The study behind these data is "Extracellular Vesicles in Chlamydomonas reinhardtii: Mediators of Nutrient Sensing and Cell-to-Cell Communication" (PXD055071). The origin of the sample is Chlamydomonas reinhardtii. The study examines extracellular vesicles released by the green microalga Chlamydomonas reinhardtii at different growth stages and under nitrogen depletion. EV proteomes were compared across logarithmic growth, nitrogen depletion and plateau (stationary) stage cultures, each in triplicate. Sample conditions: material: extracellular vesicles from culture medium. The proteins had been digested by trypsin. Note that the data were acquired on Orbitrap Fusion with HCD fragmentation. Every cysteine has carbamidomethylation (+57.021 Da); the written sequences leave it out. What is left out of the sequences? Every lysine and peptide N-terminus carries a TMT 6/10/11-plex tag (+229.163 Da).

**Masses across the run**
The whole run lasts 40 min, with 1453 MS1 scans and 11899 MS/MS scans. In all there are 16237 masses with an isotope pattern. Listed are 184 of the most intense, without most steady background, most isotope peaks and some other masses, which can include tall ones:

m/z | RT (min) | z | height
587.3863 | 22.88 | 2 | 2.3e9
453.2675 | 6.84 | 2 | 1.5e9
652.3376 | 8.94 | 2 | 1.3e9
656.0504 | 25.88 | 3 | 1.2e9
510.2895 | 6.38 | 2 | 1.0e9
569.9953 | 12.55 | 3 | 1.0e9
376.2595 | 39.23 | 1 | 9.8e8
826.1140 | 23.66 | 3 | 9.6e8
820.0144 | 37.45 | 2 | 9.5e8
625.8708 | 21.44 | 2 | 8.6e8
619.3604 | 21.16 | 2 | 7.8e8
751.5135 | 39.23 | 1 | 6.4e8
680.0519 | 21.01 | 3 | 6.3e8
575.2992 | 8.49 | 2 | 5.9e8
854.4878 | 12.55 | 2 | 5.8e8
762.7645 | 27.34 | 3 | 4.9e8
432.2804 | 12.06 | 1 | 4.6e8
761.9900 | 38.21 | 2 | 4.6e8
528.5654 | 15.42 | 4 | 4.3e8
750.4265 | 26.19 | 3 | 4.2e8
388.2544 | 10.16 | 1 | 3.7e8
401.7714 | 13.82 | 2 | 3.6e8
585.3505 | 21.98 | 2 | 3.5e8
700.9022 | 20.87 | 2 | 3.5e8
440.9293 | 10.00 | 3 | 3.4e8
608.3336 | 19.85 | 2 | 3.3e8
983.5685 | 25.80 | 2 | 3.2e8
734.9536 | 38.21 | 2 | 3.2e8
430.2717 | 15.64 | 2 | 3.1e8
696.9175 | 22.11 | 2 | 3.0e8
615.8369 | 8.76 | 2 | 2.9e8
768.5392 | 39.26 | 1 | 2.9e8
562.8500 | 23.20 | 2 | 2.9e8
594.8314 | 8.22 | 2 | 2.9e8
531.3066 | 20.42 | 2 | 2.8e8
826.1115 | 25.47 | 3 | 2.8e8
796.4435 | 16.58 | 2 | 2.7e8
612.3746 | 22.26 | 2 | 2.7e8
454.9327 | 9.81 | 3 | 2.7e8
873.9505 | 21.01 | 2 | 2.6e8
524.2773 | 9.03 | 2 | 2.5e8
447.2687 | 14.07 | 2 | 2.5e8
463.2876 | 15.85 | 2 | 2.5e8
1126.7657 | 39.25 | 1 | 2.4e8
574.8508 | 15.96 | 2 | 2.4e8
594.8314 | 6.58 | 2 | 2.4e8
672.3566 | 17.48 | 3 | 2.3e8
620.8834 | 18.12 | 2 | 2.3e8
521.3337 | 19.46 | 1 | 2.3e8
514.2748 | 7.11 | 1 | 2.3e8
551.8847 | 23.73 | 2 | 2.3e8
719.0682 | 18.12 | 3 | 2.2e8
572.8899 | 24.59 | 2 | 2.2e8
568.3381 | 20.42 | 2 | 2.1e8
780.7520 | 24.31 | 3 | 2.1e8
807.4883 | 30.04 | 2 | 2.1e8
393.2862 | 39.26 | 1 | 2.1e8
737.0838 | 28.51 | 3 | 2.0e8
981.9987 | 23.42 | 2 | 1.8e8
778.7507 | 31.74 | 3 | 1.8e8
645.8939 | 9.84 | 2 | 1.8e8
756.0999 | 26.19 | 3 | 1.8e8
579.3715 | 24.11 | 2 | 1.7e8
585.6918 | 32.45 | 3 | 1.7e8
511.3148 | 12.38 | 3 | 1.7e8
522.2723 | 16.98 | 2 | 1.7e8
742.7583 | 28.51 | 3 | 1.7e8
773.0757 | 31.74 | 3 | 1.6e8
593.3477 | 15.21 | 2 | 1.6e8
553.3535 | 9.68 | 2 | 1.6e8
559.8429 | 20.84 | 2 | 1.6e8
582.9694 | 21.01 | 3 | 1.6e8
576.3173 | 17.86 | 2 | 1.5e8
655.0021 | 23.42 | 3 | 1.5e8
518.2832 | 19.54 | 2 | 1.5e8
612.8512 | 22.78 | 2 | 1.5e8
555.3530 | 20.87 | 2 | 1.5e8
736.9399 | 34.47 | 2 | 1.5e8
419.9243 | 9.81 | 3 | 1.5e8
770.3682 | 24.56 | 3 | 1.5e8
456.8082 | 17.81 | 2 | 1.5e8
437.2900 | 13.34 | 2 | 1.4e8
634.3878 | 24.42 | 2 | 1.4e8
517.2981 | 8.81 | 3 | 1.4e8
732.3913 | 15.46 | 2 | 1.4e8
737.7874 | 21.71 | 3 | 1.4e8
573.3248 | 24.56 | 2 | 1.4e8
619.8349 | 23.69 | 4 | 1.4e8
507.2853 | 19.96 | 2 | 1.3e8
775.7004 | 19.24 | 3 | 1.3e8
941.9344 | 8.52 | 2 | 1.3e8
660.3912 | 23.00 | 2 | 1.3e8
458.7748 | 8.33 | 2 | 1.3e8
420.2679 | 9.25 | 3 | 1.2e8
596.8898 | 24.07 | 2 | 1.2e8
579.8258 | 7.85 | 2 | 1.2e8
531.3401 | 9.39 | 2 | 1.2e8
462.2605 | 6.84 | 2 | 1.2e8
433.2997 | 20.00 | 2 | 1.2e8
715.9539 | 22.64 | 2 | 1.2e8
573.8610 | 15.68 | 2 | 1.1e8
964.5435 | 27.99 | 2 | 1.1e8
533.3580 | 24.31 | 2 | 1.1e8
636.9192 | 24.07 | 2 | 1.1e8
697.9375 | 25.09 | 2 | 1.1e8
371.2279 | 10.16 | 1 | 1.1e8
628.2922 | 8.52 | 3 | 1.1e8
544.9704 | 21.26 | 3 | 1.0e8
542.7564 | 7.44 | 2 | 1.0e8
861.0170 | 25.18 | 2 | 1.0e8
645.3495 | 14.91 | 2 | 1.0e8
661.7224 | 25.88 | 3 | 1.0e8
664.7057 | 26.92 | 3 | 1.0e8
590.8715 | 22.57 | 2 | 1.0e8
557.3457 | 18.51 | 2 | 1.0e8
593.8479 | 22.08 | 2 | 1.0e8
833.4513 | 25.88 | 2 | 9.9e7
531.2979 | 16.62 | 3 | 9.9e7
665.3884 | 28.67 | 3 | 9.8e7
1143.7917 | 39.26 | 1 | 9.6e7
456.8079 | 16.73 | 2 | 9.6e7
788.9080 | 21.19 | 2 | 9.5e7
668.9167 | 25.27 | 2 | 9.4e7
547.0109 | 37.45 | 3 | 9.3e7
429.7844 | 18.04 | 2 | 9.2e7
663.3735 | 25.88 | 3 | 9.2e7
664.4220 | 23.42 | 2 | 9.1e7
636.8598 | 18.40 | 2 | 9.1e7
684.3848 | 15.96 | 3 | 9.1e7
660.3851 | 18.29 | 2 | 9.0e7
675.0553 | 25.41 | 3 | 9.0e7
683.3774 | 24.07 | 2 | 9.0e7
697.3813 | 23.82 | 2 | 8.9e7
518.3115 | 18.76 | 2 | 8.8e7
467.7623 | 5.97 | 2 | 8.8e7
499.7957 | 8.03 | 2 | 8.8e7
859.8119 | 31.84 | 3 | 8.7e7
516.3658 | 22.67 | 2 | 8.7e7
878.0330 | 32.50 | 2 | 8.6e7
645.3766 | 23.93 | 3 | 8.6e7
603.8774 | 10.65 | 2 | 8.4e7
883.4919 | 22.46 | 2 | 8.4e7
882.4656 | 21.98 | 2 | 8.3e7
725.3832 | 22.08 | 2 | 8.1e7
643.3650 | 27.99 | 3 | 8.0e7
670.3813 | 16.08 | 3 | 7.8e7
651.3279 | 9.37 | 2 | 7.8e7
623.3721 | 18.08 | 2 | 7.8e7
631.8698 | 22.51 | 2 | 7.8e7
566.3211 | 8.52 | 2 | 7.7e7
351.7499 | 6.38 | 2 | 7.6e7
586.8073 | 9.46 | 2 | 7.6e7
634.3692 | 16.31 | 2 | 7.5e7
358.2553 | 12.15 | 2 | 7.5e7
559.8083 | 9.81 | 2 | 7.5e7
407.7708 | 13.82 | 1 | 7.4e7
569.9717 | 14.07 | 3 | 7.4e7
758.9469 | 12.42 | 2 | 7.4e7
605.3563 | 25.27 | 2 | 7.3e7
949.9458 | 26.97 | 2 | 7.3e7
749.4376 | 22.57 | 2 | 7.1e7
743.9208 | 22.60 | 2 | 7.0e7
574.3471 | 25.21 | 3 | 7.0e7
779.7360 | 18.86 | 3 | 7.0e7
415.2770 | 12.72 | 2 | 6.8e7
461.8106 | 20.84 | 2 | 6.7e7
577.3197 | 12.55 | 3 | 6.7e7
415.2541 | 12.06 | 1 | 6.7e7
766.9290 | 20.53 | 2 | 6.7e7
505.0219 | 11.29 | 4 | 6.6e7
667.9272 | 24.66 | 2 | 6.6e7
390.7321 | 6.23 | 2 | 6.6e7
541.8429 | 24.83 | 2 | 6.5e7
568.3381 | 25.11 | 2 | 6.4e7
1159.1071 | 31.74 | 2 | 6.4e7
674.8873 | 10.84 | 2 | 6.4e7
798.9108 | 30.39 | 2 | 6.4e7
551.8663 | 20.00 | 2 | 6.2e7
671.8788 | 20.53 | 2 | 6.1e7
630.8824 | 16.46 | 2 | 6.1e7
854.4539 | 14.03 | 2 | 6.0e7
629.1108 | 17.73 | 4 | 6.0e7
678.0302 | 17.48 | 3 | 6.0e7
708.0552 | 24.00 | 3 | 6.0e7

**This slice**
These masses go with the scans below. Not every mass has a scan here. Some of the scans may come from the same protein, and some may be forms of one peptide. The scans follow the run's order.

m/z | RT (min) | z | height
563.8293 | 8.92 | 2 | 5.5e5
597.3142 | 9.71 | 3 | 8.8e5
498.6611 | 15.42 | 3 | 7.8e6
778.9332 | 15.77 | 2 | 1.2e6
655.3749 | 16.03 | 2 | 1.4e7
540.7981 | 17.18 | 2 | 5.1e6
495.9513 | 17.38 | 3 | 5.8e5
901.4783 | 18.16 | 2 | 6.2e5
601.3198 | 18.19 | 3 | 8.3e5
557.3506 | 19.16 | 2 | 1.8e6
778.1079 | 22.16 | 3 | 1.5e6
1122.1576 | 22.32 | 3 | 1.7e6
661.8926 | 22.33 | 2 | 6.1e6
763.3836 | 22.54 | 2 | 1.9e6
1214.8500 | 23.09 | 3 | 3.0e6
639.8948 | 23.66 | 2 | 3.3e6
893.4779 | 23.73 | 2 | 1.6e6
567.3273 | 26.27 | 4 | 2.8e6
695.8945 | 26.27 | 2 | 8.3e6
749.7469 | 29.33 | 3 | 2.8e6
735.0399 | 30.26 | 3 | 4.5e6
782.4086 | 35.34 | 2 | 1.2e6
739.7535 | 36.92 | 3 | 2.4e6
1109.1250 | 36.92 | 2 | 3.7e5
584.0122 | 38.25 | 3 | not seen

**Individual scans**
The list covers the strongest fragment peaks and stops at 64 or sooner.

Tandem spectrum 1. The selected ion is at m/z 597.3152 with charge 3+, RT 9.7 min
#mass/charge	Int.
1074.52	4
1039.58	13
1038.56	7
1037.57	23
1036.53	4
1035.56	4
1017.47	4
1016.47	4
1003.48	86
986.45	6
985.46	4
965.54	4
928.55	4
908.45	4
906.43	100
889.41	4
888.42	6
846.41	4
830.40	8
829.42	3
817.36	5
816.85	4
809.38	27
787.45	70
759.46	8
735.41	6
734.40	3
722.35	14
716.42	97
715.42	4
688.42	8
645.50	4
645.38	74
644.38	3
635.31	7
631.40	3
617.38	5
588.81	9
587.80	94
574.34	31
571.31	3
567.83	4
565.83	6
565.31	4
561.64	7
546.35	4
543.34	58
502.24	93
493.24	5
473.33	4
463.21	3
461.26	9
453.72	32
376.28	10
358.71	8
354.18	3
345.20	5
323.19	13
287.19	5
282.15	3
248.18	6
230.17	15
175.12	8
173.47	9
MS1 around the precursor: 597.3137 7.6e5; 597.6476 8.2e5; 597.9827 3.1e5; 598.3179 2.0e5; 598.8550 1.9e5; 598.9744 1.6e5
Proposed peptides: {"SGSLAAAPPSSSQASSR": "almost certain"}
Source protein: Uncharacterized protein (CHLRE_01g009500v5, A0A2K3E5B6)
Annotated peaks: y(1) (175.12), cleaved tag (230.17), int PPS (282.15), y(9)^2+ (453.72), b(3) (461.26), y(10)-18^2+ (493.24), y(10)^2+ (502.24), a(4) (546.35), b(4) (574.34), a(5) (617.38), y(6) (635.31), b(5) (645.38), a(6) (688.42), b(6) (716.42), y(7) (722.35), a(7) (759.46), b(7) (787.45), y(8) (809.38), y(9)-18 (888.42), y(9)-17 (889.41), y(9) (906.43), y(10)-18 (985.46), y(10)-17 (986.45), y(10) (1003.48), y(11) (1074.52)

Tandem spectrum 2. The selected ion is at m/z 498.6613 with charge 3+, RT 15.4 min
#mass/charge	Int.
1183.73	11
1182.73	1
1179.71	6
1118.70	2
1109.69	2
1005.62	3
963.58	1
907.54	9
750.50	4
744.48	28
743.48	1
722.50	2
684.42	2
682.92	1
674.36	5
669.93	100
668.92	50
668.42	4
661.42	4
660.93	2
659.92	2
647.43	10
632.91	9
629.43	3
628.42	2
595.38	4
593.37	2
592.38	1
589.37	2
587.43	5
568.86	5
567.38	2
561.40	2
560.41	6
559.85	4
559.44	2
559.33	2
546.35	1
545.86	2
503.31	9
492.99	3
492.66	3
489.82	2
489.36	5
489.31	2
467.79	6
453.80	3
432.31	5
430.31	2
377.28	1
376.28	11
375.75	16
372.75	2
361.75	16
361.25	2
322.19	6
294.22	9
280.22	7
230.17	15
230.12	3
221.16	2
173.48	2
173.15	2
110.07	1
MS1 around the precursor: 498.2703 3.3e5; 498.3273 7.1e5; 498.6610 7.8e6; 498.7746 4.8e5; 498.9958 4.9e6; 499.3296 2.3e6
Proposed peptides: {"KYPSAIK": "almost certain"}
Source protein: Uncharacterized protein (CHLRE_07g335750v5, A8JCJ2)
Annotated peaks: cleaved tag (230.17), b(1)^2+ (294.22), y(5)^2+ (372.75), b(2)^2+ (375.75), y(1) (376.28), b(4)^2+ (467.79), y(2) (489.36), precursor-18^3+ (492.66), precursor-17^3+ (492.99), b(5)^2+ (503.31), a(1) (559.44), b(6)^2+ (559.85), y(3) (560.41), b(1) (587.43), y(4)-18 (629.43), y(4) (647.43), a(2) (722.50), y(5) (744.48), b(2) (750.50), y(6) (907.54), b(5) (1005.62), b(6) (1118.70)

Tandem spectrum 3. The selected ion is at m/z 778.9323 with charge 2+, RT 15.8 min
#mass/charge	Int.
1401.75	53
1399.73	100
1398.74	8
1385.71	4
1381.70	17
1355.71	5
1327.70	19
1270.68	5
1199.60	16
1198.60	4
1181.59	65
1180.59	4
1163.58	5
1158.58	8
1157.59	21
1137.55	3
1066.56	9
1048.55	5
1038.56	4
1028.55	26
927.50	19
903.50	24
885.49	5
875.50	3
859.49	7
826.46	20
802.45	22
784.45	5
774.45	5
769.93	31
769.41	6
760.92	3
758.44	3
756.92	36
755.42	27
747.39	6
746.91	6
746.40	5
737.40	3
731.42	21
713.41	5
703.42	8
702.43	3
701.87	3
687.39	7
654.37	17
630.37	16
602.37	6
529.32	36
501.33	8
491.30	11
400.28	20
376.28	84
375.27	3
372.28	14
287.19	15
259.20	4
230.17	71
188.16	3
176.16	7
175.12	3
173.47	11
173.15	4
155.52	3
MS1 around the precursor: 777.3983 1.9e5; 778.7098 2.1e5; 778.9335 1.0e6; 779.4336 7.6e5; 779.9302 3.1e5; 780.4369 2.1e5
Proposed peptides: {"GLETTATYDK": "almost certain"}
Source protein: Acyl-coenzyme A oxidase (CHLRE_16g689050v5, A0A2K3CU56)
Annotated peaks: cleaved tag (230.17), a(1) (259.20), b(1) (287.19), a(2) (372.28), y(1) (376.28), b(2) (400.28), y(2) (491.30), a(3) (501.33), b(3) (529.32), a(4) (602.37), b(4) (630.37), y(3) (654.37), a(5) (703.42), b(5)-18 (713.41), b(5) (731.42), y(4)-18 (737.40), y(4) (755.42), precursor-18^2+ (769.93), a(6) (774.45), b(6)-18 (784.45), b(6) (802.45), y(5) (826.46), a(7) (875.50), b(7)-18 (885.49), b(7) (903.50), y(6) (927.50), y(7) (1028.55), b(8)-18 (1048.55), b(8) (1066.56), y(8) (1157.59), b(9)-18 (1163.58), b(9) (1181.59), y(9) (1270.68)

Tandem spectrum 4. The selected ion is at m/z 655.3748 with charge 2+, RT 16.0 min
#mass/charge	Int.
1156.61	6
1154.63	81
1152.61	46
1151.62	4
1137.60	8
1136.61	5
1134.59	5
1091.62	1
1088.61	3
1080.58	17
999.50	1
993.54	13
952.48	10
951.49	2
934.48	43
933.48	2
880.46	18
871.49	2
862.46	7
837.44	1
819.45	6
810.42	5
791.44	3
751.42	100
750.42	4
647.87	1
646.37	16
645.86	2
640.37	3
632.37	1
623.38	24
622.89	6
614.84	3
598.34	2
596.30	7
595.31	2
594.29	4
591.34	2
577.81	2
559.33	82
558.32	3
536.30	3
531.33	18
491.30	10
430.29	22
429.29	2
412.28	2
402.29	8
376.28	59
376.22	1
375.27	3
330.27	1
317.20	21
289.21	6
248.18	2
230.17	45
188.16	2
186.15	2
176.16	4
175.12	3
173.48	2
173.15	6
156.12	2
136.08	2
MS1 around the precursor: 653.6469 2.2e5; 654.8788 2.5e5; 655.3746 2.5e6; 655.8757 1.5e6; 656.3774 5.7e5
Proposed peptides: {"SLEPYDK": "highly likely"}
Source protein: Uncharacterized protein (CHLRE_07g342200v5, A8ITN7)
Annotated peaks: imm(Y) (136.08), cleaved tag (230.17), a(1) (289.21), b(1) (317.20), y(1) (376.28), a(2) (402.29), b(2)-18 (412.28), b(2) (430.29), y(2) (491.30), a(3) (531.33), b(3) (559.33), precursor-18^2+ (646.37), y(4) (751.42), b(5) (819.45), y(5)-18 (862.46), y(5) (880.46), b(6) (934.48), y(6) (993.54)

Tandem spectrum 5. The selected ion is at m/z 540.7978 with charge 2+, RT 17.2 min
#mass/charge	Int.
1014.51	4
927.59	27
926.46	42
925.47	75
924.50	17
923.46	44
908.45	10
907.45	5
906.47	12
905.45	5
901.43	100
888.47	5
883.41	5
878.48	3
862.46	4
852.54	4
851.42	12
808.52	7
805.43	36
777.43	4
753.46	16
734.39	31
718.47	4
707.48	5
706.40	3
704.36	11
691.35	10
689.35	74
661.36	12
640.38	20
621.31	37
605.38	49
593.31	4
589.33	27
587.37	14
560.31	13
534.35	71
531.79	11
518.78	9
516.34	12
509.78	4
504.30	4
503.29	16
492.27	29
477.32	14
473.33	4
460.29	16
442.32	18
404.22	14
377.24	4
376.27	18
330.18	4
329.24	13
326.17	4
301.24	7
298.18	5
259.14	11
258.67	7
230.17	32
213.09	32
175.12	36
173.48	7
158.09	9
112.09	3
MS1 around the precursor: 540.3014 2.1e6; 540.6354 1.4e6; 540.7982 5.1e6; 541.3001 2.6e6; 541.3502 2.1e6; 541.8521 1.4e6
Proposed peptides: {"FDELATR": "almost certain"}
Source protein: Uncharacterized protein (CHLRE_07g342200v5, A8ITN7)
Annotated peaks: imm(R-17) (112.09), y(1)-17 (158.09), y(1) (175.12), cleaved tag (230.17), y(2)-17 (259.14), y(3)-17 (330.18), b(1) (377.24), y(4) (460.29), b(2) (492.27), precursor-18^2+ (531.79), y(5) (589.33), a(3) (593.31), b(3) (621.31), y(6) (704.36), a(4) (706.40), b(4) (734.39), a(5) (777.43), b(5) (805.43), a(6) (878.48), b(6)-18 (888.47), b(6) (906.47)

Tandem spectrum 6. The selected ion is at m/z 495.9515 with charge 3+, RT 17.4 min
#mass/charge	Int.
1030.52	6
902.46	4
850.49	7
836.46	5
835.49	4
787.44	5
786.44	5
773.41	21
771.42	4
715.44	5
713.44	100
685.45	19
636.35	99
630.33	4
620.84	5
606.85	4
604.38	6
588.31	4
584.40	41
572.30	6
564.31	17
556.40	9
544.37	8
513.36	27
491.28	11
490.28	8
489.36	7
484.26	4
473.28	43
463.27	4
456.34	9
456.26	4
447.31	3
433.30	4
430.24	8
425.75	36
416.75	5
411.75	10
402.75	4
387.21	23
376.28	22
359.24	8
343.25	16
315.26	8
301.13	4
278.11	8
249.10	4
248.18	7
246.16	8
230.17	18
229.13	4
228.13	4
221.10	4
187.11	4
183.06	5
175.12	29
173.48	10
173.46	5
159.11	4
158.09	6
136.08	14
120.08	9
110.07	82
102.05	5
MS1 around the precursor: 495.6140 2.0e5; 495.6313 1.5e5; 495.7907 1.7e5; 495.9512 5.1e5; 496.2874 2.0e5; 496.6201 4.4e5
Proposed peptides: {"IIGAEHYNIAR": "almost certain"}
Source protein: ATP synthase subunit beta, mitochondrial (ATP2, P38482)
Annotated peaks: imm(E) (102.05), imm(H) (110.07), imm(Y) (136.08), y(1)-17 (158.09), y(1) (175.12), int NI (228.13), y(2)-17 (229.13), cleaved tag (230.17), y(2) (246.16), int YN (278.11), a(1) (315.26), b(1) (343.25), y(3) (359.24), y(6)^2+ (387.21), b(6)-18^2+ (416.75), b(6)^2+ (425.75), y(4)-17 (456.26), b(2) (456.34), y(4) (473.28), b(3) (513.36), a(4) (556.40), b(8)^2+ (564.31), y(10)^2+ (572.30), b(4) (584.40), b(9)^2+ (620.84), y(5) (636.35), a(5) (685.45), b(5) (713.44), y(6) (773.41), b(6) (850.49), y(7) (902.46), y(9) (1030.52)

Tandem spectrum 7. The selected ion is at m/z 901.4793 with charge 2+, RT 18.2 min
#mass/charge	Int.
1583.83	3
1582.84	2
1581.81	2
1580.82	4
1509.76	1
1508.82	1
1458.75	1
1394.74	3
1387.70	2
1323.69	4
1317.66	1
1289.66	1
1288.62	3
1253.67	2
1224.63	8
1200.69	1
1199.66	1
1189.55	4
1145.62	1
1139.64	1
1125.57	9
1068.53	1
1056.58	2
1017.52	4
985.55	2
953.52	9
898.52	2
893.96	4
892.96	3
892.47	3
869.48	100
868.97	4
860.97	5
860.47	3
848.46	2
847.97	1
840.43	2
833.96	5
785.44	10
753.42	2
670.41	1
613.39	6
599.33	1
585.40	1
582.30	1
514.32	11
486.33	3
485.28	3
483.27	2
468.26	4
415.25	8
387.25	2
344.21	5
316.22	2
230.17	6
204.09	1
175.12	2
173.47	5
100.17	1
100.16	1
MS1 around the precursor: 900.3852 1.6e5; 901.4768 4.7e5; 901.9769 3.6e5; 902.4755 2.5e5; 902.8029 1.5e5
Proposed peptides: {"NAVVGDLSAM(ox)NPGGVR": "almost certain"}
Source protein: Serine hydroxymethyltransferase (CHLRE_06g293950v5, A0A2K3DQH9)
Annotated peaks: y(1) (175.12), cleaved tag (230.17), a(1) (316.22), b(1) (344.21), a(2) (387.25), b(2) (415.25), y(5)-17 (468.26), y(5) (485.28), a(3) (486.33), b(3) (514.32), y(6)-17 (582.30), y(6) (599.33), b(4) (613.39), b(5) (670.41), b(6) (785.44), y(9)-64 (840.43), precursor-64^2+ (869.48), precursor-18^2+ (892.47), precursor-17^2+ (892.96), b(7) (898.52), y(10)-64 (953.52), b(8) (985.55), y(10) (1017.52), b(9) (1056.58), y(12)-64 (1125.57), y(12) (1189.55), y(13)-64 (1224.63), b(11)-64 (1253.67), y(13) (1288.62), b(11) (1317.66), y(14)-64 (1323.69), y(14) (1387.70), y(15)-64 (1394.74), y(15) (1458.75)

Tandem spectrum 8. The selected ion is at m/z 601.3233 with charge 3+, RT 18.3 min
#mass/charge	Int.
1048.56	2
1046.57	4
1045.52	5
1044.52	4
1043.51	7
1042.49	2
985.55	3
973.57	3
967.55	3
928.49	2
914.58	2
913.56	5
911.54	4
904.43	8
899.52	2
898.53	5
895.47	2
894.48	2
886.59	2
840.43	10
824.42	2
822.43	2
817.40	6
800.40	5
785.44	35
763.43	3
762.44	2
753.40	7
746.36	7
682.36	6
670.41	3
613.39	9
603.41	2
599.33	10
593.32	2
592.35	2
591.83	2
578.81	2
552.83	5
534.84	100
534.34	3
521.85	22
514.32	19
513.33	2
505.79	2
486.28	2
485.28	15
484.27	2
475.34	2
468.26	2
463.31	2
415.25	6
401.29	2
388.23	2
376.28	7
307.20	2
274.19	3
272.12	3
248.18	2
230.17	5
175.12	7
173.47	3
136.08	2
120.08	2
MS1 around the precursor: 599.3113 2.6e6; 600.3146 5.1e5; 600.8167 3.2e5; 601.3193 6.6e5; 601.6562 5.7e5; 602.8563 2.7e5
The same neutral mass as scan 7, at another charge and at about the same time. Recurring here: that scan's b(4), b(5), b(6), b(7), b(8), y(1), y(5) and y(6).
Proposed peptides: {"NAVVGDLSAM(ox)NPGGVR": "highly likely"}
Source protein: Serine hydroxymethyltransferase (CHLRE_06g293950v5, A0A2K3DQH9)
Annotated peaks: y(1) (175.12), cleaved tag (230.17), int VGD (272.12), y(2) (274.19), y(4) (388.23), b(2) (415.25), y(5)-17 (468.26), y(5) (485.28), b(3) (514.32), y(6) (599.33), b(4) (613.39), b(5) (670.41), y(7)-64 (682.36), y(7) (746.36), y(8)-64 (753.40), b(6) (785.44), y(8) (817.40), y(9)-64 (840.43), b(7) (898.53), y(9) (904.43), b(8)-18 (967.55), b(8) (985.55)

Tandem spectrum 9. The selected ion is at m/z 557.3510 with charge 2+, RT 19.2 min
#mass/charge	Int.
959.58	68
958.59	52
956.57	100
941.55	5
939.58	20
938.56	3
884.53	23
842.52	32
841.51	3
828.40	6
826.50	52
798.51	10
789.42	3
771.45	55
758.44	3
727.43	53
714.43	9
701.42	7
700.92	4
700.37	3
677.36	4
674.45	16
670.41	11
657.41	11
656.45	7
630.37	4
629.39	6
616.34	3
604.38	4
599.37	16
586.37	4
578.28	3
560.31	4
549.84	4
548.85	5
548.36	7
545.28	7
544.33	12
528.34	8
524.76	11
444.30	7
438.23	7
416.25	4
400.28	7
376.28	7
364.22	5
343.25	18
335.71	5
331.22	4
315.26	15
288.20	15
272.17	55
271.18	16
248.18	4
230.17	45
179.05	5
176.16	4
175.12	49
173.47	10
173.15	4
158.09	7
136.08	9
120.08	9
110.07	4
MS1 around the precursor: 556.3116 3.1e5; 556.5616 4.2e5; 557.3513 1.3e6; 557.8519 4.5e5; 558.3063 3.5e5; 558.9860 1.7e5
Proposed peptides: {"LGGAAAGVLR": "almost certain"}
Source protein: Acyl-coenzyme A oxidase (CHLRE_16g689050v5, A0A2K3CU56)
Annotated peaks: y(1)-17 (158.09), y(1) (175.12), cleaved tag (230.17), y(2)-17 (271.18), y(2) (288.20), a(1) (315.26), b(1) (343.25), b(2) (400.28), y(4) (444.30), b(4) (528.34), precursor-18^2+ (548.36), precursor-17^2+ (548.85), y(6) (586.37), b(5) (599.37), y(7) (657.41), b(6) (670.41), y(8) (714.43), b(7) (727.43), y(9) (771.45), a(8) (798.51), b(8) (826.50), b(9) (939.58)

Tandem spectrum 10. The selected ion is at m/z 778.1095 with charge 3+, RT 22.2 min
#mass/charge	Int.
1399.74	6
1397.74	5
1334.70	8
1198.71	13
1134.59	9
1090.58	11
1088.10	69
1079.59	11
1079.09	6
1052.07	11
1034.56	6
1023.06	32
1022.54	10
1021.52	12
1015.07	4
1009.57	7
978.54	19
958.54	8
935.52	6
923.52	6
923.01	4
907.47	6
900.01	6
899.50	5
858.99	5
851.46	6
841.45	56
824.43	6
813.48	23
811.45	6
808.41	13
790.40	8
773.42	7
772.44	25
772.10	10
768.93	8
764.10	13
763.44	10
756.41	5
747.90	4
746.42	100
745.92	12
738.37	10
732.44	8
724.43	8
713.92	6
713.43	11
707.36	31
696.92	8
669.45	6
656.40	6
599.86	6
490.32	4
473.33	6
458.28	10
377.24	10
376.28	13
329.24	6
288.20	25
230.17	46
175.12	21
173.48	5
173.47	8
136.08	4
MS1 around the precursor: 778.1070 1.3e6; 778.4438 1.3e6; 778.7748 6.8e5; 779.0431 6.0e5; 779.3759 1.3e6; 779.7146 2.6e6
Proposed peptides: {"FSAGDTVNIKPQQAELR": "almost certain"}
Source protein: Uncharacterized protein (CHLRE_18g750047v5, A0A2K3CNK7)
Annotated peaks: y(1) (175.12), cleaved tag (230.17), y(2) (288.20), b(1) (377.24), y(8)^2+ (599.86), y(9)^2+ (656.40), b(5) (707.36), y(10)^2+ (713.43), b(10)^2+ (746.42), precursor-18^3+ (772.10), precursor-17^3+ (772.44), b(6)-18 (790.40), b(6) (808.41), y(12)^2+ (813.48), y(7)-17 (824.43), y(7) (841.45), b(12)^2+ (858.99), y(14)^2+ (899.50), b(7) (907.47), b(13)^2+ (923.01), b(14)^2+ (958.54), y(16)^2+ (978.54), b(8) (1021.52), b(15)^2+ (1023.06), b(16)^2+ (1079.59), b(9) (1134.59), y(8) (1198.71)

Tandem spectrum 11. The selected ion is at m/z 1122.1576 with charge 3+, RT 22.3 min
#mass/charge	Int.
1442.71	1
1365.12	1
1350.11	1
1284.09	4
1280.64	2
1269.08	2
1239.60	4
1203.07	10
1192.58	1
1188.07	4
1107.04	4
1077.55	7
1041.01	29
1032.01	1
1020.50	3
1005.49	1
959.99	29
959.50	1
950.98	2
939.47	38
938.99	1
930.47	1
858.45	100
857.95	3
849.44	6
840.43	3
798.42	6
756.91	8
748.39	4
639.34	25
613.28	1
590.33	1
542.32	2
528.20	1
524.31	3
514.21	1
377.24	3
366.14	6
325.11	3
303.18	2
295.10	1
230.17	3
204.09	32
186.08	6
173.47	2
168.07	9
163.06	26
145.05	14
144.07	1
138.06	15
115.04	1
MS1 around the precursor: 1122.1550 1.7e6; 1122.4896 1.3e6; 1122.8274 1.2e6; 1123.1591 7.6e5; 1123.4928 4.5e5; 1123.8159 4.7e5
Proposed peptides: {"FFDGLNASVAGR carrying about 1882 Da of N-glycan of unsettled composition": "highly likely"}
Source protein: Uncharacterized protein (CHLRE_18g750047v5, A0A2K3CNK7)
Annotated peaks: HexNAc fragment oxonium (138.06), HexNAc fragment oxonium (144.07), HexNAc-2H2O oxonium (168.07), HexNAc-H2O oxonium (186.08), HexNAc oxonium (204.09), cleaved tag (230.17), y(3) (303.18), HexHexNAc oxonium (366.14), b(1) (377.24), b(2) (524.31), Hex2HexNAc oxonium (528.20), b(3) (639.34), y(10) (959.50), Y4^2+ (1107.04), Y5^2+ (1188.07)

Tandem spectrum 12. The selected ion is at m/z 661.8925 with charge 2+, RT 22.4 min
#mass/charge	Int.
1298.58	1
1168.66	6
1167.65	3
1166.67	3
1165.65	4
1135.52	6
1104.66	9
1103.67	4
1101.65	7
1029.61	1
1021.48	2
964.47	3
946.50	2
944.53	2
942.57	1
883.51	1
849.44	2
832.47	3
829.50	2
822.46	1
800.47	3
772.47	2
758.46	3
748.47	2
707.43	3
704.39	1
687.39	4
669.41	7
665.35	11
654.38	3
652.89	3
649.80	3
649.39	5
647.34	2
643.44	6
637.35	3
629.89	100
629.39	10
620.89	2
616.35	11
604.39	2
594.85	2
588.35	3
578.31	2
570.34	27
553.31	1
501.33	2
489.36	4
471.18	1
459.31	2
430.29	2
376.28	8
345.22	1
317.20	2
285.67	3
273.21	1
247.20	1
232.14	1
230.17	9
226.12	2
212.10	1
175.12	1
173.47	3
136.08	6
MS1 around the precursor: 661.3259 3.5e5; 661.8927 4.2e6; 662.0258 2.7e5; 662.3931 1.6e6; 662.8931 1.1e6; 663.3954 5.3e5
Proposed peptides: {"SLADALM(ox)K": "highly likely"}
Source protein: Serine hydroxymethyltransferase (CHLRE_06g293950v5, A0A2K3DQH9)
Annotated peaks: cleaved tag (230.17), b(1) (317.20), y(1) (376.28), b(2) (430.29), y(2)-64 (459.31), b(3) (501.33), a(4) (588.35), b(4) (616.35), precursor-64^2+ (629.89), y(4)-64 (643.44), precursor-18^2+ (652.89), b(5) (687.39), y(4) (707.43), y(5)-64 (758.46), a(6) (772.47), b(6) (800.47), y(5) (822.46), y(6)-64 (829.50), b(7)-64 (883.51)

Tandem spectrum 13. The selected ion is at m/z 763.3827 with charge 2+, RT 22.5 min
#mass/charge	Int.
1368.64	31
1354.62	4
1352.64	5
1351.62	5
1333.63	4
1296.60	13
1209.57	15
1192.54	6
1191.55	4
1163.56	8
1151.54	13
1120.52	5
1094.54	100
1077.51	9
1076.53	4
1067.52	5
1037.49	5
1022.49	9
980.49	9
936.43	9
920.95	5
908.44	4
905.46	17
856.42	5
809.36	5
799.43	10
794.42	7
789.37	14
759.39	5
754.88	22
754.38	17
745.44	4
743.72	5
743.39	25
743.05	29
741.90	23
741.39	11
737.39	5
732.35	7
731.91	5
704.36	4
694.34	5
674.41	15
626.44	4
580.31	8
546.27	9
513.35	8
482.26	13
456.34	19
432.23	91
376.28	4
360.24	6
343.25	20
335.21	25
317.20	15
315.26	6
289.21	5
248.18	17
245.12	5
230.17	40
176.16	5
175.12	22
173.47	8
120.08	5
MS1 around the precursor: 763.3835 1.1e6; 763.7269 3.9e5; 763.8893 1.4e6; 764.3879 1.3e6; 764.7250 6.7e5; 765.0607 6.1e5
Proposed peptides: {"SN(deam)NWGFTNLSR": "almost certain"}
Source protein: Uncharacterized protein (CHLRE_09g388200v5, A8IZK3)
Annotated peaks: imm(F) (120.08), y(1) (175.12), cleaved tag (230.17), y(2)-17 (245.12), a(1) (289.21), b(1) (317.20), b(2) (432.23), b(3) (546.27), a(4) (704.36), b(4) (732.35), y(6) (737.39), precursor-18^2+ (754.38), precursor-17^2+ (754.88), b(5) (789.37), y(7) (794.42), a(6) (908.44), b(6) (936.43), y(8) (980.49), b(7) (1037.49), y(9)-18 (1076.53), y(9)-17 (1077.51), y(9) (1094.54), b(8) (1151.54), y(10)-18 (1191.55), y(10)-17 (1192.54), y(10) (1209.57), b(10)-18 (1333.63), b(10) (1351.62), b(10) 13C (1352.64)

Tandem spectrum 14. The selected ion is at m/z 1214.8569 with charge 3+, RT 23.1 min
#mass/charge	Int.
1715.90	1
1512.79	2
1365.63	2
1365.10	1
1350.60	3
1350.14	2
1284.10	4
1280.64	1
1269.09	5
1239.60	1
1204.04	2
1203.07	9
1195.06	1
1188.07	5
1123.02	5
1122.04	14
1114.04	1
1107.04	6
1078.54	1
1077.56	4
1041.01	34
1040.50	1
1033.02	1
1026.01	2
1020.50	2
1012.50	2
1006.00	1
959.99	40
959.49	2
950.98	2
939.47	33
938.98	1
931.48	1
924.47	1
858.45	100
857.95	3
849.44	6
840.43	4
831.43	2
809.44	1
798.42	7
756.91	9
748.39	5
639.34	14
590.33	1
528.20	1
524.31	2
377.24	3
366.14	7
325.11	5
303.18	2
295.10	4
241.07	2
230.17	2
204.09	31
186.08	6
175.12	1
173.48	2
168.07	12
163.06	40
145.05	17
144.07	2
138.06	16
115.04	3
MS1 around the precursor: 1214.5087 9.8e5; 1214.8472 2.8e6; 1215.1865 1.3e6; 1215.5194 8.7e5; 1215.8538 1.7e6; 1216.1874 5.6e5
Proposed peptides: {"FFDGLNASVAGR plus an N-glycan near 2158 Da; its composition is open, taking the precursor as the M+2 isotope peak": "highly likely"}
Source protein: Uncharacterized protein (CHLRE_18g750047v5, A0A2K3CNK7)
Annotated peaks: HexNAc fragment oxonium (138.06), HexNAc fragment oxonium (144.07), HexNAc-2H2O oxonium (168.07), y(1) (175.12), HexNAc-H2O oxonium (186.08), HexNAc oxonium (204.09), cleaved tag (230.17), y(3) (303.18), HexHexNAc oxonium (366.14), b(1) (377.24), b(2) (524.31), Hex2HexNAc oxonium (528.20), b(3) (639.34), b(5) (809.44), y(10) (959.49), Y3^2+ (1026.01), Y4^2+ (1107.04), Y5^2+ (1188.07)

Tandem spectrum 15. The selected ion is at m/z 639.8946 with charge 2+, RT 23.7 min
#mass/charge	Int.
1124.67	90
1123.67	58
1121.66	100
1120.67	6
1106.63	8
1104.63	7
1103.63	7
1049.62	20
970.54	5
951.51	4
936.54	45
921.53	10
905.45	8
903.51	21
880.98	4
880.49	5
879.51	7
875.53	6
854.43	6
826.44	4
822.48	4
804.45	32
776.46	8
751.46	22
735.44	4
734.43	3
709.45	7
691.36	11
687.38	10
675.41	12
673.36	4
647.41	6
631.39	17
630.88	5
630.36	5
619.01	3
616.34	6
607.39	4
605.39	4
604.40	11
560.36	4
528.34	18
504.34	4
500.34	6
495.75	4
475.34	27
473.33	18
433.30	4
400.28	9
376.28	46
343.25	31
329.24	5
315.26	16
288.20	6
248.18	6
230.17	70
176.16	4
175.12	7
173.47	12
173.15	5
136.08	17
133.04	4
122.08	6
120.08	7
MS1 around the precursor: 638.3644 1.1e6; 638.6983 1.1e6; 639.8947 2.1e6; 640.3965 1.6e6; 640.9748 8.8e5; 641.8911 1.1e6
Proposed peptides: {"LGQFEVK": "almost certain"}
Source protein: Aminoacyl-transfer RNA synthetases class-II family profile domain-containing protein (CHLRE_02g142352v5, A0A2K3E417)
Annotated peaks: imm(F) (120.08), cleaved tag (230.17), a(1) (315.26), b(1) (343.25), y(1) (376.28), b(2) (400.28), y(2) (475.34), a(3) (500.34), b(3) (528.34), precursor-17^2+ (631.39), a(4) (647.41), b(4) (675.41), y(4)-17 (734.43), y(4) (751.46), a(5) (776.46), b(5) (804.45), y(5) (879.51), b(6) (903.51), y(6) (936.54)

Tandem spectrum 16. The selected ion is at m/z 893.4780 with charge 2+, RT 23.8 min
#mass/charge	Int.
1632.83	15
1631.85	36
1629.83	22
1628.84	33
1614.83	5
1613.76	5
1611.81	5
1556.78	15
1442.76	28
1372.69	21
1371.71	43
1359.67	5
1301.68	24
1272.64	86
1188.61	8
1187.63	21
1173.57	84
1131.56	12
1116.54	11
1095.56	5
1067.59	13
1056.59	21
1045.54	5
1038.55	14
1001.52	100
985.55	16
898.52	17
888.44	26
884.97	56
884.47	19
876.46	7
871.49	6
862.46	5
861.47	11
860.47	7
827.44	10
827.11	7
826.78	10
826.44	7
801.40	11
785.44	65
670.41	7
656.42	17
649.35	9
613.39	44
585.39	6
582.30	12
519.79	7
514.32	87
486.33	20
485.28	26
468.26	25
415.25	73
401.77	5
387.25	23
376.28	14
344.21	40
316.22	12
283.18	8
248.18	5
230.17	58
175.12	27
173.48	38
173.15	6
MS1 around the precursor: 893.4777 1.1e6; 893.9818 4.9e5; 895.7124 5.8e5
Relative to scan 7, this peptide measures about 16.00 Da lighter. Shared peaks include scan 7's b(4), b(5), b(6), b(7), b(8), b(9), y(1) and y(5). Shifted by that mass: that scan's b(11) to 1301.68, y(10) to 1001.52, y(12) to 1173.57, y(13) to 1272.64, y(14) to 1371.71.
Proposed peptides: {"NAVVGDLSAMNPGGVR": "almost certain"}
Source protein: Serine hydroxymethyltransferase (CHLRE_06g293950v5, A0A2K3DQH9)
Annotated peaks: y(1) (175.12), cleaved tag (230.17), a(1) (316.22), b(1) (344.21), a(2) (387.25), b(2) (415.25), y(5)-17 (468.26), y(5) (485.28), a(3) (486.33), b(3) (514.32), y(6)-17 (582.30), a(4) (585.39), b(4) (613.39), b(5) (670.41), b(6) (785.44), y(8) (801.40), precursor-18^2+ (884.47), precursor-17^2+ (884.97), y(9) (888.44), b(7) (898.52), b(8) (985.55), y(10) (1001.52), b(9) (1056.59), y(11) (1116.54), y(12) (1173.57), b(10) (1187.63), y(13) (1272.64), b(11) (1301.68), y(14) (1371.71), y(15) (1442.76)

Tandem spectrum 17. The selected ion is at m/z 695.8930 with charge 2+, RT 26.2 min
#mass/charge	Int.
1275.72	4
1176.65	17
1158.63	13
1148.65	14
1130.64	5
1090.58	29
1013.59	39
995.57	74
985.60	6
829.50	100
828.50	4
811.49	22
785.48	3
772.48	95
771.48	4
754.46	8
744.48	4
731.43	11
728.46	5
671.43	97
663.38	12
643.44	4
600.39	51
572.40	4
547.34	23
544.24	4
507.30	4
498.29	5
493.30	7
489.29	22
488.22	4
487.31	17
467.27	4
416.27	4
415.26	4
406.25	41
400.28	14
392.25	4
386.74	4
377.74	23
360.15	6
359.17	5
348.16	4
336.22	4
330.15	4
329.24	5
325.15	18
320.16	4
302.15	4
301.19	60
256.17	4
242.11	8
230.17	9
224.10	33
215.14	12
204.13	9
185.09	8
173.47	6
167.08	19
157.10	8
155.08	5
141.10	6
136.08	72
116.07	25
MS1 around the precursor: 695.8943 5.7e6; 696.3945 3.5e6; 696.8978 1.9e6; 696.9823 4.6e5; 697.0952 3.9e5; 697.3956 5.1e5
Proposed peptides: {"VSALATGPSYVP": "almost certain"}
Source protein: Uncharacterized protein (CHLRE_18g750047v5, A0A2K3CNK7)
Annotated peaks: y(1) (116.07), imm(Y) (136.08), int GP (155.08), int PS-28 (157.10), int PS-18 (167.08), int PS (185.09), y(2) (215.14), int GPS-18 (224.10), cleaved tag (230.17), int GPS (242.11), int ALA (256.17), b(1) (329.24), int PSY-18 (330.15), int PSY (348.16), b(2) (416.27), b(3) (487.31), a(4) (572.40), b(4) (600.39), a(5) (643.44), b(5) (671.43), a(6) (744.48), b(6)-18 (754.46), b(6) (772.48), b(7)-18 (811.49), b(7) (829.50), a(9) (985.60), b(9)-18 (995.57), b(9) (1013.59), a(10) (1148.65), b(10)-18 (1158.63), b(10) (1176.65), b(11) (1275.72)

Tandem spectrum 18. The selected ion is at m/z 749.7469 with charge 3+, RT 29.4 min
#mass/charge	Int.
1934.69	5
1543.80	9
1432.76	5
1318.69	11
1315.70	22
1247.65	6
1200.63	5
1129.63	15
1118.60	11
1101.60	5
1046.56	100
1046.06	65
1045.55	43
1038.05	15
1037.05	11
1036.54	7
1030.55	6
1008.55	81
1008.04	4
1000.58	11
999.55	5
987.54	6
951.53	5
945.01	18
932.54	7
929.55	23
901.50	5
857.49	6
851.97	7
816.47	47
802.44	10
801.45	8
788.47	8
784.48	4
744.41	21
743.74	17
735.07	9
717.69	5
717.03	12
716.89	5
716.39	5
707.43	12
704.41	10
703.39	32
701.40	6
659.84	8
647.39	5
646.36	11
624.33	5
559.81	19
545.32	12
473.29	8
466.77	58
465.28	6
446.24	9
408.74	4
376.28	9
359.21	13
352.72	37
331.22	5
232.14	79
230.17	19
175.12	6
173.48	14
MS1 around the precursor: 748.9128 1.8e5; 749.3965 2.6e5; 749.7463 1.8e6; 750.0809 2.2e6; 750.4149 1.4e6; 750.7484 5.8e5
Proposed peptides: {"ESVTGLLAEADLDKDGR": "almost certain"}
Source protein: Uncharacterized protein (CHLRE_01g009500v5, A0A2K3E5B6)
Annotated peaks: y(1) (175.12), cleaved tag (230.17), y(2) (232.14), a(1) (331.22), y(4)^2+ (352.72), b(1) (359.21), b(2) (446.24), y(6)^2+ (466.77), int DK (473.29), b(3) (545.32), y(8)^2+ (559.81), y(9)^2+ (624.33), b(4) (646.36), y(10)^2+ (659.84), int DLDK (701.40), b(5) (703.39), y(11)^2+ (716.39), y(11)^2+ 13C (716.89), precursor-18^3+ (743.74), y(13)^2+ (801.45), y(5)-17 (802.44), b(6) (816.47), y(14)^2+ (851.97), y(15)^2+ (901.50), b(7) (929.55), y(6) (932.54), y(16)^2+ (945.01), b(15)-18^2+ (999.55), b(8) (1000.58), b(15)^2+ (1008.55), y(7)-17 (1030.55), b(16)^2+ (1037.05), y(8) (1118.60), b(9) (1129.63), y(9) (1247.65), b(11) (1315.70), y(10) (1318.69), b(13) (1543.80)

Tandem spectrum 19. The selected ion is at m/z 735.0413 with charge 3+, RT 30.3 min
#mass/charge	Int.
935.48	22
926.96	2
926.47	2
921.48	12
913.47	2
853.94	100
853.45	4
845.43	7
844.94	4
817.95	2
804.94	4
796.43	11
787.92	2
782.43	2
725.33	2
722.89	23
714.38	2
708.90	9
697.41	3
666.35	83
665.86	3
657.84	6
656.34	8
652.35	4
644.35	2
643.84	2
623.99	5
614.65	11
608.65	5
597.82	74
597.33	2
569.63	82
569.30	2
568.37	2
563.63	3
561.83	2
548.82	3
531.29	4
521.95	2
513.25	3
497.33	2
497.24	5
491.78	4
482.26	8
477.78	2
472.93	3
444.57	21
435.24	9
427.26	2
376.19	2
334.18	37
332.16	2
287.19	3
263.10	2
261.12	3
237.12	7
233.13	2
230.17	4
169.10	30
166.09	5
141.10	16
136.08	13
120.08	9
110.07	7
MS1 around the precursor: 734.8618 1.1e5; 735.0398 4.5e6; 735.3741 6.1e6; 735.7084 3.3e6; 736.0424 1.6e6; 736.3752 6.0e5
Proposed peptides: {"GPLAEREPDHIFDYPAF": "almost certain"}
Source protein: Uncharacterized protein (CHLRE_09g388200v5, A8IZK3)
Annotated peaks: imm(H) (110.07), imm(F) (120.08), imm(Y) (136.08), int PA-28 (141.10), y(1) (166.09), int PA (169.10), cleaved tag (230.17), int YP-28 (233.13), y(2) (237.12), int YP (261.12), int FD (263.10), b(1) (287.19), int YPA (332.16), y(3) (334.18), b(6)^2+ (427.26), b(7)^2+ (491.78), y(4) (497.24), b(3) (497.33), int DHIF (513.25), b(4) (568.37), b(9)^2+ (597.82), b(10)-17^2+ (657.84), b(10)^2+ (666.35), b(5) (697.41), b(11)-17^2+ (714.38), b(11)^2+ (722.89), int PDHIFD (725.33), b(12)-17^2+ (787.92), b(12)^2+ (796.43), b(13)-18^2+ (844.94), b(13)-17^2+ (845.43), b(13)^2+ (853.94), b(14)-18^2+ (926.47), b(14)-17^2+ (926.96), b(14)^2+ (935.48)

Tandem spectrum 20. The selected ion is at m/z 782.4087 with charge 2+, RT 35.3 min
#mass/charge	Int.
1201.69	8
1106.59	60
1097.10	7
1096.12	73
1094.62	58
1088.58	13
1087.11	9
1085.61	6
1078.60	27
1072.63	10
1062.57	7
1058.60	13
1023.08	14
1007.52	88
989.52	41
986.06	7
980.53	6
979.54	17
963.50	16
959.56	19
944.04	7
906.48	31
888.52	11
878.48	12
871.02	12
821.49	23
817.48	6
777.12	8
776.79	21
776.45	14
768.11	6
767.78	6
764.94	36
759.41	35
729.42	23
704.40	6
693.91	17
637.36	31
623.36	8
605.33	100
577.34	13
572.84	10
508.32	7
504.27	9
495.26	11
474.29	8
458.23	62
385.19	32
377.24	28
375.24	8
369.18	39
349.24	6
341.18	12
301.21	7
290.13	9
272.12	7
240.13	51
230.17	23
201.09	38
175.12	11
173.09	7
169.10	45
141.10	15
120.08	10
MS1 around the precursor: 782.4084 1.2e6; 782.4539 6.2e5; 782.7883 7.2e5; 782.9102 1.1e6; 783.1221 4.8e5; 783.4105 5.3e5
Proposed peptides: {"FPMPGFTVPAAEA": "almost certain"}
Source protein: Serine hydroxymethyltransferase (CHLRE_06g293950v5, A0A2K3DQH9)
Annotated peaks: imm(F) (120.08), y(2)-18 (201.09), cleaved tag (230.17), int PAA (240.13), y(3)-18 (272.12), y(3) (290.13), a(1) (349.24), int PAAE (369.18), b(1) (377.24), y(5) (458.23), a(3) (577.34), b(3) (605.33), b(5) (759.41), a(6) (878.48), b(6) (906.48), b(7)-18 (989.52), b(7) (1007.52), a(8) (1078.60), b(8)-18 (1088.58), b(8) (1106.59)

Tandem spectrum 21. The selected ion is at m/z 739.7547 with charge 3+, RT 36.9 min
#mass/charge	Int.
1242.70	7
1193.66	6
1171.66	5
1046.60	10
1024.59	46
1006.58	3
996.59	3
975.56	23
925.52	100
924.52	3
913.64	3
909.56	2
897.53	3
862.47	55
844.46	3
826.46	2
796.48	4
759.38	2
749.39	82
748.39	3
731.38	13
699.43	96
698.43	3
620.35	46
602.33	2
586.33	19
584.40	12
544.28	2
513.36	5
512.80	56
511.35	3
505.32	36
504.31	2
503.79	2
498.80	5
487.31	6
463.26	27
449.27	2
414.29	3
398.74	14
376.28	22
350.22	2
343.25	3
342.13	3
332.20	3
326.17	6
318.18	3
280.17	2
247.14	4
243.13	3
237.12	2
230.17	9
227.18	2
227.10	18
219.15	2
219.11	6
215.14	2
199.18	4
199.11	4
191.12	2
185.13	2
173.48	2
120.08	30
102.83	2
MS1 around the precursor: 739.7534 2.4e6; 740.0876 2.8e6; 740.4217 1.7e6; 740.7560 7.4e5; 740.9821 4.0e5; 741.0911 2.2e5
Proposed peptides: {"LAVADPEVFALIEDEK": "almost certain"}
Source protein: Serine hydroxymethyltransferase (CHLRE_06g293950v5, A0A2K3DQH9)
Annotated peaks: imm(F) (120.08), int AL (185.13), int FA-28 (191.12), int PE-28 (199.11), int LI-28 (199.18), int IE-28 (215.14), int FA (219.11), int VF-28 (219.15), int PE (227.10), int LI (227.18), cleaved tag (230.17), int IE (243.13), int VF (247.14), int VFA (318.18), int PEV (326.17), int FAL (332.20), int DPE (342.13), b(1) (343.25), y(1) (376.28), b(2) (414.29), y(2)-18 (487.31), y(2) (505.32), b(3) (513.36), int PEVFA (544.28), b(4) (584.40), y(3)-18 (602.33), y(3) (620.35), b(5) (699.43), y(4)-18 (731.38), y(4) (749.39), b(6) (796.48), y(5)-18 (844.46), y(5) (862.47), a(7) (897.53), b(7) (925.52), y(6) (975.56), a(8) (996.59), b(8)-18 (1006.58), b(8) (1024.59), y(7) (1046.60), b(9) (1171.66), y(8) (1193.66), b(10) (1242.70)

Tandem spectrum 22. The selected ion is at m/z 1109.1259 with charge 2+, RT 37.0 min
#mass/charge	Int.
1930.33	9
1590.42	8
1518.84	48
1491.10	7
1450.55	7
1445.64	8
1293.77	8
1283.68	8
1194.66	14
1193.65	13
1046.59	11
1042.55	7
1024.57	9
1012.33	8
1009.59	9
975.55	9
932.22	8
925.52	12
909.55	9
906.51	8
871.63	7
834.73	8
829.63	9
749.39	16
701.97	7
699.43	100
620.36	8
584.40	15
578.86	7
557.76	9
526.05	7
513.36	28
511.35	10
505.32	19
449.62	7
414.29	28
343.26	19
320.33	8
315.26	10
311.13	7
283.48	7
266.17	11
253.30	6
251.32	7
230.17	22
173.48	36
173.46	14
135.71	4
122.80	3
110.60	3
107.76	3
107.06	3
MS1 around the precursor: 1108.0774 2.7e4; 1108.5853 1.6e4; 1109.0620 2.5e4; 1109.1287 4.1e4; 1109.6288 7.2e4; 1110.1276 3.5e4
Same neutral mass as scan 21, in a different charge state and at about the same time. Shared peaks include scan 21's b(7), b(8), y(2), y(3), y(4), y(6), y(7) and y(8).
Proposed peptides: {"LAVADPEVFALIEDEK": "almost certain"}
Source protein: Serine hydroxymethyltransferase (CHLRE_06g293950v5, A0A2K3DQH9)
Annotated peaks: cleaved tag (230.17), a(1) (315.26), b(1) (343.26), b(2) (414.29), y(2) (505.32), b(3) (513.36), b(4) (584.40), y(3) (620.36), b(5) (699.43), y(4) (749.39), b(7) (925.52), y(6) (975.55), b(8) (1024.57), y(7) (1046.59), y(8) (1193.65), y(8) 13C (1194.66), y(11) (1518.84)

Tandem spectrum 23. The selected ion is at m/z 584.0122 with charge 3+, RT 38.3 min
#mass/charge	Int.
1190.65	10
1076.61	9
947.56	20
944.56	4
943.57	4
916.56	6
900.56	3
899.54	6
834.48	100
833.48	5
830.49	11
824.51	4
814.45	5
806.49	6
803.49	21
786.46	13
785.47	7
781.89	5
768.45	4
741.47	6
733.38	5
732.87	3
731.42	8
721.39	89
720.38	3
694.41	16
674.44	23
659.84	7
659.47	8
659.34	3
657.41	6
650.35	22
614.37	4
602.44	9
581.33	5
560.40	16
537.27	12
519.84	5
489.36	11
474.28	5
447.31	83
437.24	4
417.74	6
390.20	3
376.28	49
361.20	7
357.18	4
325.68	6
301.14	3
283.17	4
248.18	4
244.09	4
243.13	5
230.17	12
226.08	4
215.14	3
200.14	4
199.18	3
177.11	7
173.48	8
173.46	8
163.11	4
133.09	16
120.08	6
Proposed peptides: {"CFLALIENLAK": "highly likely"}
Source protein: Uncharacterized protein (CHLRE_07g342200v5, A8ITN7)
Annotated peaks: imm(F) (120.08), int IE-28 (215.14), int EN-18 (226.08), cleaved tag (230.17), int IE (243.13), int EN (244.09), int IEN (357.18), y(1) (376.28), b(1) (390.20), y(2) (447.31), b(2) (537.27), y(3) (560.40), b(3) (650.35), y(4)-17 (657.41), y(4) (674.44), b(4) (721.39), y(5)-18 (785.47), y(5)-17 (786.46), y(5) (803.49), b(5) (834.48), y(6)-17 (899.54), y(6) (916.56), b(6) (947.56), b(7) (1076.61), b(8) (1190.65)

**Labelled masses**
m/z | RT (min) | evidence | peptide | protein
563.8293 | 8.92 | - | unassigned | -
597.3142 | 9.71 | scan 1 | SGSLAAAPPSSSQASSR | Uncharacterized protein (A0A2K3E5B6)
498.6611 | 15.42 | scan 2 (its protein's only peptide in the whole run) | KYPSAIK | Uncharacterized protein (A8JCJ2) (rests on one peptide)
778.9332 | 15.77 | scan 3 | GLETTATYDK | Acyl-coenzyme A oxidase (A0A2K3CU56)
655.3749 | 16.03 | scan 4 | SLEPYDK | Uncharacterized protein (A8ITN7)
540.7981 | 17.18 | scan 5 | FDELATR | Uncharacterized protein (A8ITN7)
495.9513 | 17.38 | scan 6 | IIGAEHYNIAR | ATP2
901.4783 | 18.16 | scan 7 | NAVVGDLSAM(ox)NPGGVR | Serine hydroxymethyltransferase (A0A2K3DQH9)
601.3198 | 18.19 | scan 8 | NAVVGDLSAM(ox)NPGGVR | Serine hydroxymethyltransferase (A0A2K3DQH9)
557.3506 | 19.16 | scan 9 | LGGAAAGVLR | Acyl-coenzyme A oxidase (A0A2K3CU56)
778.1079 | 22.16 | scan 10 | FSAGDTVNIKPQQAELR | Uncharacterized protein (A0A2K3CNK7)
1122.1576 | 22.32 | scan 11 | FFDGLNASVAGR with an N-glycan of about 1882 Da, composition not settled | Uncharacterized protein (A0A2K3CNK7)
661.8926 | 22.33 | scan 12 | SLADALM(ox)K | Serine hydroxymethyltransferase (A0A2K3DQH9)
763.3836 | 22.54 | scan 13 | SN(deam)NWGFTNLSR | Uncharacterized protein (A8IZK3)
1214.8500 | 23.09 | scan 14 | FFDGLNASVAGR, glycosylated (about 2158 Da of glycan, composition uncertain), taking the precursor as the M+2 isotope peak | Uncharacterized protein (A0A2K3CNK7)
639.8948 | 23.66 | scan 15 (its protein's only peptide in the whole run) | LGQFEVK | Aminoacyl-transfer RNA synthetases class-II family profile domain-containing protein (A0A2K3E417) (rests on one peptide)
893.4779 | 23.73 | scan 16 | NAVVGDLSAMNPGGVR | Serine hydroxymethyltransferase (A0A2K3DQH9)
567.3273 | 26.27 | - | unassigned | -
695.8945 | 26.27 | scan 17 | VSALATGPSYVP | Uncharacterized protein (A0A2K3CNK7)
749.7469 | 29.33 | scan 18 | ESVTGLLAEADLDKDGR | Uncharacterized protein (A0A2K3E5B6)
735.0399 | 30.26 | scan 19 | GPLAEREPDHIFDYPAF | Uncharacterized protein (A8IZK3)
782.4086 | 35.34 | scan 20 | FPMPGFTVPAAEA | Serine hydroxymethyltransferase (A0A2K3DQH9)
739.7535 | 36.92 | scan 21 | LAVADPEVFALIEDEK | Serine hydroxymethyltransferase (A0A2K3DQH9)
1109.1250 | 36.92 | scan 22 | LAVADPEVFALIEDEK | Serine hydroxymethyltransferase (A0A2K3DQH9)
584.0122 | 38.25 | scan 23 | CFLALIENLAK | Uncharacterized protein (A8ITN7)

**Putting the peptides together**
- Scans 1 and 18: 2 peptides of Uncharacterized protein (CHLRE_01g009500v5, A0A2K3E5B6). These scans cover residues 471-487 and 620-636 of its 764 residues.
- Scans 3 and 9: 2 peptides of Acyl-coenzyme A oxidase (CHLRE_16g689050v5, A0A2K3CU56). These scans cover residues 175-184 and 616-625 of its 735 residues.
- Scans 4, 5 and 23: 3 peptides of Uncharacterized protein (CHLRE_07g342200v5, A8ITN7). These scans cover residues 370-376, 561-567 and 580-590 of its 647 residues.
- Scans 7, 8, 12, 16, 20, 21 and 22: 4 peptides of Serine hydroxymethyltransferase (CHLRE_06g293950v5, A0A2K3DQH9). These scans cover residues 28-43, 342-349, 392-407 and 475-487 of its 488 residues.
- Scans 10, 11, 14 and 17: 3 peptides of Uncharacterized protein (CHLRE_18g750047v5, A0A2K3CNK7). These scans cover residues 3873-3901 and 4297-4308 of its 4534 residues.
- Scans 13 and 19: 2 peptides of Uncharacterized protein (CHLRE_09g388200v5, A8IZK3). These scans cover residues 168-178 and 204-220 of its 230 residues.